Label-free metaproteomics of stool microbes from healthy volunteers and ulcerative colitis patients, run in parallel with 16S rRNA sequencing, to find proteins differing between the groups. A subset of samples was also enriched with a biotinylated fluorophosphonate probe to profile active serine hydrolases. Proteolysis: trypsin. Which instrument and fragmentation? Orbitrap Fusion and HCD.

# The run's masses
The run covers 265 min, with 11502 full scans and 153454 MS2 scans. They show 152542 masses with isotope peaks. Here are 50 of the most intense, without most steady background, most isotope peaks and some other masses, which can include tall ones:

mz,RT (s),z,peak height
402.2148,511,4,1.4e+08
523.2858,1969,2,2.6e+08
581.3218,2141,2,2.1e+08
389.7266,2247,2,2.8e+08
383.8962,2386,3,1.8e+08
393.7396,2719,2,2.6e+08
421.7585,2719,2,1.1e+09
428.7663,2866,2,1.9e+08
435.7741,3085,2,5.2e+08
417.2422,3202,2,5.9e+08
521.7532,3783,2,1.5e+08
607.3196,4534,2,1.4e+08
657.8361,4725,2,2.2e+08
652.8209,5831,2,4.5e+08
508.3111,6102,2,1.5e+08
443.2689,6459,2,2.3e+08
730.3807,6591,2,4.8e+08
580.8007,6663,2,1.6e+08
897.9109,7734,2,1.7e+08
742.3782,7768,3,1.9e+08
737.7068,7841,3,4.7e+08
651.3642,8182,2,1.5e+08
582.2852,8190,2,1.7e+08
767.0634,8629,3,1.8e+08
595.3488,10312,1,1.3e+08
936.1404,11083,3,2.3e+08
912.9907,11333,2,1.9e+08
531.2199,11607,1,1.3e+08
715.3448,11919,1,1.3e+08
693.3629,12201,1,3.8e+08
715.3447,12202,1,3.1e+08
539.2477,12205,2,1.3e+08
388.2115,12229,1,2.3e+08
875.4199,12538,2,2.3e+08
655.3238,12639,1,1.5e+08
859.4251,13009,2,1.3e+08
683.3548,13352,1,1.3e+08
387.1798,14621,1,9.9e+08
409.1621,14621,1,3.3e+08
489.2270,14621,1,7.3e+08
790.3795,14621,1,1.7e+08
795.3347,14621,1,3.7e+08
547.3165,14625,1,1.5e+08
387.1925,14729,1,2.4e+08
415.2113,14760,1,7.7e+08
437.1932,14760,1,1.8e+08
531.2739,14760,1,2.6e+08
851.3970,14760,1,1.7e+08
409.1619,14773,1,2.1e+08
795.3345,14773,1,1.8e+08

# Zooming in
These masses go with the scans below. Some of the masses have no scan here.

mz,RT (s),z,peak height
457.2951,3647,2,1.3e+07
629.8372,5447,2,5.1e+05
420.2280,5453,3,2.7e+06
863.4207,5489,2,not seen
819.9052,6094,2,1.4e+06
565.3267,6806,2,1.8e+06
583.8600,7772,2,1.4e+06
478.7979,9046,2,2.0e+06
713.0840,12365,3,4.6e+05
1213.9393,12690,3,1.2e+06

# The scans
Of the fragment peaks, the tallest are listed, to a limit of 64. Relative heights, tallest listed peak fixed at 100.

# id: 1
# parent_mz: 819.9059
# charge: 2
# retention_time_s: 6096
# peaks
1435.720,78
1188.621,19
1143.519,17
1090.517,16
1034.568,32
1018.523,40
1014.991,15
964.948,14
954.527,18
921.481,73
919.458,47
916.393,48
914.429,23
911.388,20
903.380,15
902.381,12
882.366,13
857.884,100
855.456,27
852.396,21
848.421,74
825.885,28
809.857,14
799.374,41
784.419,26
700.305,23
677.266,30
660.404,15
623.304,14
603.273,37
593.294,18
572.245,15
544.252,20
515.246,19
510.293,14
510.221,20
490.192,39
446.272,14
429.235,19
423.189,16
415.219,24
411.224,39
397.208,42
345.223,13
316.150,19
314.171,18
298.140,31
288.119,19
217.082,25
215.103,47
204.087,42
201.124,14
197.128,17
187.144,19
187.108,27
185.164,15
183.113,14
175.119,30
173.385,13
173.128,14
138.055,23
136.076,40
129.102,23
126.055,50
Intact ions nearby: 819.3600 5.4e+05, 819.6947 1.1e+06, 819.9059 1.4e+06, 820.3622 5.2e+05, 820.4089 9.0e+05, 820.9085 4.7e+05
Interpretation: E(me)SGYGLVAPQLSEM(ox)K
Certainty: fair
Peaks accounted for:
m/z 129.102: y1-H2O
m/z 136.076: Imm-Y
m/z 288.119: b3
m/z 423.189: y3
m/z 490.192: b5-H2O
m/z 510.221: y4
m/z 603.273: b6-H2O
m/z 623.304: y5
m/z 784.419: y7-CH4SO
m/z 848.421: y7
m/z 855.456: y8-CH4SO
m/z 919.458: y8
m/z 954.527: y9-CH4SO
m/z 1018.523: y9
m/z 1188.621: y11

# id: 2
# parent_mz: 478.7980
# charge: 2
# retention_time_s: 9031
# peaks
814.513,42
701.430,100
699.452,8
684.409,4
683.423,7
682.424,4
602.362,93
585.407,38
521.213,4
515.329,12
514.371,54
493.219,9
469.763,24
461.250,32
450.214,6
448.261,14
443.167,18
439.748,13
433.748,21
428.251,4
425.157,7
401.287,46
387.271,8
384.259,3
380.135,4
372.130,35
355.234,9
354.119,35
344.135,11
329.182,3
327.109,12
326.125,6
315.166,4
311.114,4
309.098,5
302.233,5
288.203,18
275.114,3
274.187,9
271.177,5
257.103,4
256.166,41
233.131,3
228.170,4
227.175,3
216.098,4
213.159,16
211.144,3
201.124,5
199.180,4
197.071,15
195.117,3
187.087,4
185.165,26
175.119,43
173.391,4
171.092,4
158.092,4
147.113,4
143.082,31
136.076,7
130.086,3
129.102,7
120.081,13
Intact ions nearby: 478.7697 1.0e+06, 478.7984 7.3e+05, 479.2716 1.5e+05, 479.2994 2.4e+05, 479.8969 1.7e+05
Interpretation: (carb)-VIVSQLVR
Certainty: fair
Peaks accounted for:
m/z 143.082: b1
m/z 158.092: y1-NH3
m/z 175.119: y1
m/z 185.165: internal IV-CO
m/z 213.159: internal IV
m/z 216.098: internal SQ
m/z 228.170: a2
m/z 256.166: b2
m/z 274.187: y2
m/z 315.166: internal VSQ
m/z 329.182: internal SQL
m/z 355.234: b3
m/z 387.271: y3
m/z 428.251: internal IVSQ
m/z 515.329: y4
m/z 602.362: y5
m/z 683.423: y6-H2O
m/z 684.409: y6-NH3
m/z 701.430: y6
m/z 814.513: y7

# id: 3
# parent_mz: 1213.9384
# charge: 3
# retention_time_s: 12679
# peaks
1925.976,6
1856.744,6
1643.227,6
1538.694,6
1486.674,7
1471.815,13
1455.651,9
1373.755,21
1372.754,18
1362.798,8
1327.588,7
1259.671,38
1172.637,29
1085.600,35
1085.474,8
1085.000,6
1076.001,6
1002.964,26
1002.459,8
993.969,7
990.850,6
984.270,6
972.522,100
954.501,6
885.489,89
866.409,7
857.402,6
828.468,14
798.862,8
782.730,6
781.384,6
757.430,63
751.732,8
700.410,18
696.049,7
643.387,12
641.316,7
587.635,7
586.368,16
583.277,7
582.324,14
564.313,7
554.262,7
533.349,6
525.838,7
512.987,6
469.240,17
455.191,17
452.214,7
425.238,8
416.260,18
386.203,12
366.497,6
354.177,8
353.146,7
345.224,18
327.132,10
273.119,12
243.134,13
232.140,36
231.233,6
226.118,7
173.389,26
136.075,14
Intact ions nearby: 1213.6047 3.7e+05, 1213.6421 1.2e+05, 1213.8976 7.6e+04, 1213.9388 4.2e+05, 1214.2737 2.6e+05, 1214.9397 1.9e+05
Interpretation: no reliable match

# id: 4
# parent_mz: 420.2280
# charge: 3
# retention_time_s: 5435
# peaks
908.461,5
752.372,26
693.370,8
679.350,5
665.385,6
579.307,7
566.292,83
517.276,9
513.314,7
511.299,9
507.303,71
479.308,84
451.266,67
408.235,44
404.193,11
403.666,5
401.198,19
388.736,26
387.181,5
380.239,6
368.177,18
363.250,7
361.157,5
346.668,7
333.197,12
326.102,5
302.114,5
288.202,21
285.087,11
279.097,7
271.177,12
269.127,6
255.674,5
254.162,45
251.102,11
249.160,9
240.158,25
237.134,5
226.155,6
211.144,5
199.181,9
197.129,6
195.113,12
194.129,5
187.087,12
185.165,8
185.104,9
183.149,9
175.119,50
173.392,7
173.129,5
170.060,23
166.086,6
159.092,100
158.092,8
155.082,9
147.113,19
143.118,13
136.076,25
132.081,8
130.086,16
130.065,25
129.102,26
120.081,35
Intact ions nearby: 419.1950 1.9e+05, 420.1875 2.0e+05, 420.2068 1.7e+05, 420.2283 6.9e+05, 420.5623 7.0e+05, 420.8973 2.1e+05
Interpretation: PRPGVWDYIR
Certainty: firm
Peaks accounted for:
m/z 136.076: Imm-Y
m/z 155.082: internal PG
m/z 158.092: y1-NH3
m/z 159.092: Imm-W
m/z 175.119: y1
m/z 237.134: b2-NH3
m/z 251.102: internal DY-CO
m/z 254.162: b2
m/z 271.177: y2-NH3
m/z 279.097: internal DY
m/z 288.202: y2
m/z 302.114: internal WD
m/z 368.177: y5-NH3 2+
m/z 380.239: a4
m/z 408.235: b4
m/z 451.266: y3
m/z 479.308: a5
m/z 507.303: b5
m/z 566.292: y4
m/z 752.372: y5
m/z 908.461: y7

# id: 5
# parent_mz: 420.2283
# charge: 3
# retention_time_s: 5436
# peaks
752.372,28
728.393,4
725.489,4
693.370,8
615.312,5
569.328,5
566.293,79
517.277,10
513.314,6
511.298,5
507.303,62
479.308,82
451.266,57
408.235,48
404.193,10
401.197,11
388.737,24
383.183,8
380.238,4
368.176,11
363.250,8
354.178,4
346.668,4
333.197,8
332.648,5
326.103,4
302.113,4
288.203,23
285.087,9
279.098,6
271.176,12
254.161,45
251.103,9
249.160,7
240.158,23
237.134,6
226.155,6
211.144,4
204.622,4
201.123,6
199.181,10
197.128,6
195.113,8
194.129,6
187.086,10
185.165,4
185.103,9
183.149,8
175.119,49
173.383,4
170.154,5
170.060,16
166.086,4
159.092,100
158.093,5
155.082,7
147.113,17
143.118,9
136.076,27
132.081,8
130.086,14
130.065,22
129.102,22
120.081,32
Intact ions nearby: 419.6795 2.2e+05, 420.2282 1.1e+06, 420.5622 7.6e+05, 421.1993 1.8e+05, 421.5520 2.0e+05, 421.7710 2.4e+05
Same precursor as scan 4 and at about the same time. Shared peaks include that scan's b2, b4, b5, y1, y2, y3, y4 and y5.
Interpretation: PRPGVWDYIR
Certainty: firm
Peaks accounted for:
m/z 136.076: Imm-Y
m/z 155.082: internal PG
m/z 158.093: y1-NH3
m/z 159.092: Imm-W
m/z 175.119: y1
m/z 204.622: b4 2+
m/z 237.134: b2-NH3
m/z 251.103: internal DY-CO
m/z 254.161: b2
m/z 271.176: y2-NH3
m/z 279.098: internal DY
m/z 288.203: y2
m/z 302.113: internal WD
m/z 368.176: y5-NH3 2+
m/z 380.238: a4
m/z 408.235: b4
m/z 451.266: y3
m/z 479.308: a5
m/z 507.303: b5
m/z 566.293: y4
m/z 752.372: y5

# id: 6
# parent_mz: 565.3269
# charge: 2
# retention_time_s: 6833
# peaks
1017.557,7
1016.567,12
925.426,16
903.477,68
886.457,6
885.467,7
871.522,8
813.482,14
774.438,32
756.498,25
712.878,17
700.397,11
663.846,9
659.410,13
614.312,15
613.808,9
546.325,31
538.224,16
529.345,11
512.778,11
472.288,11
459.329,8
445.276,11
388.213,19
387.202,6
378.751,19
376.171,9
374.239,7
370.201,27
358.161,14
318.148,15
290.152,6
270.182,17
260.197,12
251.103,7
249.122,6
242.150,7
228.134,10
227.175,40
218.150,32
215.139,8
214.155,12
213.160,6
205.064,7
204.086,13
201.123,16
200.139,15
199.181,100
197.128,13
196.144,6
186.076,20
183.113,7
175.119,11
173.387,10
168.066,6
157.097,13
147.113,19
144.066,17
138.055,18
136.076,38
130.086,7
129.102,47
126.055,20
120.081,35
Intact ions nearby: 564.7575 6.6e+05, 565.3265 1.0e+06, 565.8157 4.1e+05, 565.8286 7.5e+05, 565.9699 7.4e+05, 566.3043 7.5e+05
Interpretation: LLEDITANLK
Certainty: firm
Peaks accounted for:
m/z 129.102: y1-H2O
m/z 130.086: y1-NH3
m/z 147.113: y1
m/z 199.181: a2
m/z 227.175: b2
m/z 260.197: y2
m/z 358.161: internal LED
m/z 374.239: y3
m/z 445.276: y4
m/z 546.325: y5
m/z 659.410: y6
m/z 774.438: y7
m/z 885.467: y8-H2O
m/z 886.457: y8-NH3
m/z 903.477: y8
m/z 1016.567: y9

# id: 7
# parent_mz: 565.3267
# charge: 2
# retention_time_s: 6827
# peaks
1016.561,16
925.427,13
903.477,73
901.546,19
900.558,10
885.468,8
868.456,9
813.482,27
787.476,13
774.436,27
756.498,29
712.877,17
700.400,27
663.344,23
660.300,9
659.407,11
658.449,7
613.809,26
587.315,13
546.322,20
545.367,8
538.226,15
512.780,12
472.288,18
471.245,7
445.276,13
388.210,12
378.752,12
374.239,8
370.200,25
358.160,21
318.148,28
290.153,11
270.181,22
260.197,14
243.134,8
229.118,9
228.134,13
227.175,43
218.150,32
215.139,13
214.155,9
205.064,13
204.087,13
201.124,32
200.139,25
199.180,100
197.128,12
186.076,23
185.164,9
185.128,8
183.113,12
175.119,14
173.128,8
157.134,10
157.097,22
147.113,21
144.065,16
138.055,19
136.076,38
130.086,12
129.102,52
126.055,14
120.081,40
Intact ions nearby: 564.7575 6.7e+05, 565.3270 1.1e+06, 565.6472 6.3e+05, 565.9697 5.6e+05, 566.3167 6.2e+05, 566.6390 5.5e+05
The same precursor as scan 6 and at about the same time. Shared peaks include scan 6's y2, y3, y4, y5, y6, y7, y8 and y9.
Interpretation: LLEDITANLK
Certainty: firm
Peaks accounted for:
m/z 129.102: y1-H2O
m/z 130.086: y1-NH3
m/z 147.113: y1
m/z 199.180: a2
m/z 227.175: b2
m/z 260.197: y2
m/z 358.160: internal LED
m/z 374.239: y3
m/z 445.276: y4
m/z 471.245: b4
m/z 546.322: y5
m/z 659.407: y6
m/z 774.436: y7
m/z 885.468: y8-H2O
m/z 903.477: y8
m/z 1016.561: y9

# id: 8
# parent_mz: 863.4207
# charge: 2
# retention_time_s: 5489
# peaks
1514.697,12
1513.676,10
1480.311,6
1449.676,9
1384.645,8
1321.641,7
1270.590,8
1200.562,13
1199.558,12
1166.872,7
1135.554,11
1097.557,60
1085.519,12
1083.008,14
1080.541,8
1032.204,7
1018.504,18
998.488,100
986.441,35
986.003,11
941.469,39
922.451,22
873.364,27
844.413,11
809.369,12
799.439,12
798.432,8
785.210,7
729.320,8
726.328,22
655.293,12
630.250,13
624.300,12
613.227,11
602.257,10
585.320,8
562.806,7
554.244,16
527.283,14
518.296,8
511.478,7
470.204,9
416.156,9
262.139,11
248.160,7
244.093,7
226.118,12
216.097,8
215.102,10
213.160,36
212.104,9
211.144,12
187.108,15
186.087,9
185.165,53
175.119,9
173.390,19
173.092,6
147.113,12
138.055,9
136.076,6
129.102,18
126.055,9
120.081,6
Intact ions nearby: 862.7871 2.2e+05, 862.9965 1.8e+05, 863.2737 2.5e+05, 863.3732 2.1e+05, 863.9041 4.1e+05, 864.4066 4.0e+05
Interpretation: VIENANVIM(ox)ATYEDK
Certainty: firm
Peaks accounted for:
m/z 129.102: y1-H2O
m/z 136.076: Imm-Y
m/z 147.113: y1
m/z 185.165: a2
m/z 213.160: b2
m/z 262.139: y2
m/z 527.283: b5
m/z 554.244: y4
m/z 624.300: b6-NH3
m/z 655.293: y5
m/z 726.328: y6
m/z 809.369: y7-CH4SO
m/z 873.364: y7
m/z 922.451: y8-CH4SO
m/z 986.441: y8
m/z 1085.519: y9
m/z 1135.554: y10-CH4SO
m/z 1199.558: y10
m/z 1200.562: y10 M+1
m/z 1270.590: y11
m/z 1384.645: y12
m/z 1449.676: y13-CH4SO
m/z 1513.676: y13

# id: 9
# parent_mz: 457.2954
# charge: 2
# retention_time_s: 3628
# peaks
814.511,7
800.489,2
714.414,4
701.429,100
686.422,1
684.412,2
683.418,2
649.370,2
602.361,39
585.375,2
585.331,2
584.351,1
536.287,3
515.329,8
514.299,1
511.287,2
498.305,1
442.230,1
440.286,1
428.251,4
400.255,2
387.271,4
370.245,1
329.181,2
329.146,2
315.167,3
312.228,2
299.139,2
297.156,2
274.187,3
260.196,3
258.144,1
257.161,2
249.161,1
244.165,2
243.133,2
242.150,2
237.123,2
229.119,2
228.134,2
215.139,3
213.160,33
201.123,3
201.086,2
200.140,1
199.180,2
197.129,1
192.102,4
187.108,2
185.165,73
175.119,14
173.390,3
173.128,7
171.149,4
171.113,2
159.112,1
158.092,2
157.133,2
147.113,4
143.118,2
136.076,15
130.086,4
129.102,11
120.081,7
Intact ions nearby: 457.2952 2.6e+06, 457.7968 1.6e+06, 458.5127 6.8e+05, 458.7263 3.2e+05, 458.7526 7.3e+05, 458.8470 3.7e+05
Interpretation: VIVSQLVR
Certainty: firm
Peaks accounted for:
m/z 158.092: y1-NH3
m/z 159.112: internal VS-CO
m/z 175.119: y1
m/z 185.165: a2
m/z 187.108: internal VS
m/z 213.160: b2
m/z 242.150: internal QL
m/z 257.161: y2-NH3
m/z 274.187: y2
m/z 297.156: internal VSQ-H2O
m/z 312.228: b3
m/z 315.167: internal VSQ
m/z 329.181: internal SQL
m/z 370.245: y3-NH3
m/z 387.271: y3
m/z 428.251: internal IVSQ
m/z 498.305: y4-NH3
m/z 515.329: y4
m/z 584.351: y5-H2O
m/z 585.331: y5-NH3
m/z 602.361: y5
m/z 683.418: y6-H2O
m/z 701.429: y6
m/z 814.511: y7

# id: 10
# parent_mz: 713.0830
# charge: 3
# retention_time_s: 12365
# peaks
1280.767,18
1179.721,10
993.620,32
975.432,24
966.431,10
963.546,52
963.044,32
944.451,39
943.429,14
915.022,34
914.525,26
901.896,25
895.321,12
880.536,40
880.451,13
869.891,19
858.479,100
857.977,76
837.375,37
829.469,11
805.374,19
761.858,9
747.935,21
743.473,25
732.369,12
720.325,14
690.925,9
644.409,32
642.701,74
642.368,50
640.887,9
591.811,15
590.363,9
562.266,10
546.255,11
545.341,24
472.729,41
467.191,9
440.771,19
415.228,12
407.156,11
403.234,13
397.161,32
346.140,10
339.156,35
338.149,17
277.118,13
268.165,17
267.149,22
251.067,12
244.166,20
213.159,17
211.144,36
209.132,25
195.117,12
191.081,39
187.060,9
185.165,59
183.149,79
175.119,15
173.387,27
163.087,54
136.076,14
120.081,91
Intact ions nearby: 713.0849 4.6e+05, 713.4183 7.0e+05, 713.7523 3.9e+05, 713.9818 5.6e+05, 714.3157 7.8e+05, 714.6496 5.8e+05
Interpretation: VIPLGYDVTSVIHVVSVAVR(me)
Certainty: speculative
Peaks accounted for:
m/z 136.076: Imm-Y
m/z 185.165: a2
m/z 213.159: b2
m/z 268.165: internal PLG
m/z 440.771: y8 2+
m/z 545.341: y5
m/z 546.255: internal PLGYD
m/z 590.363: y11 2+
m/z 640.887: y12 2+
m/z 642.368: y18 3+
m/z 642.701: y18 3+ M+1
m/z 644.409: y6
m/z 743.473: y7
m/z 747.935: y14 2+
m/z 829.469: y15 2+
m/z 857.977: y16 2+
m/z 858.479: y16 2+ M+1
m/z 880.536: y8
m/z 914.525: y17 2+
m/z 915.022: y17 2+ M+1
m/z 963.044: y18 2+
m/z 963.546: y18 2+ M+1
m/z 993.620: y9
m/z 1179.721: y11
m/z 1280.767: y12

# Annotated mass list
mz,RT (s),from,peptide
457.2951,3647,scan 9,VIVSQLVR
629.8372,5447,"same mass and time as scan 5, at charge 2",PRPGVWDYIR
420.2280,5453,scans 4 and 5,PRPGVWDYIR
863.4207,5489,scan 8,VIENANVIM(ox)ATYEDK
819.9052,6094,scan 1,E(me)SGYGLVAPQLSEM(ox)K (uncertain)
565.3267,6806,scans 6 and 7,LLEDITANLK
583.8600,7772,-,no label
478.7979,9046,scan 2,(carb)-VIVSQLVR (uncertain)
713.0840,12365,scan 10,VIPLGYDVTSVIHVVSVAVR(me) (only a guess)
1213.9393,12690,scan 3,no label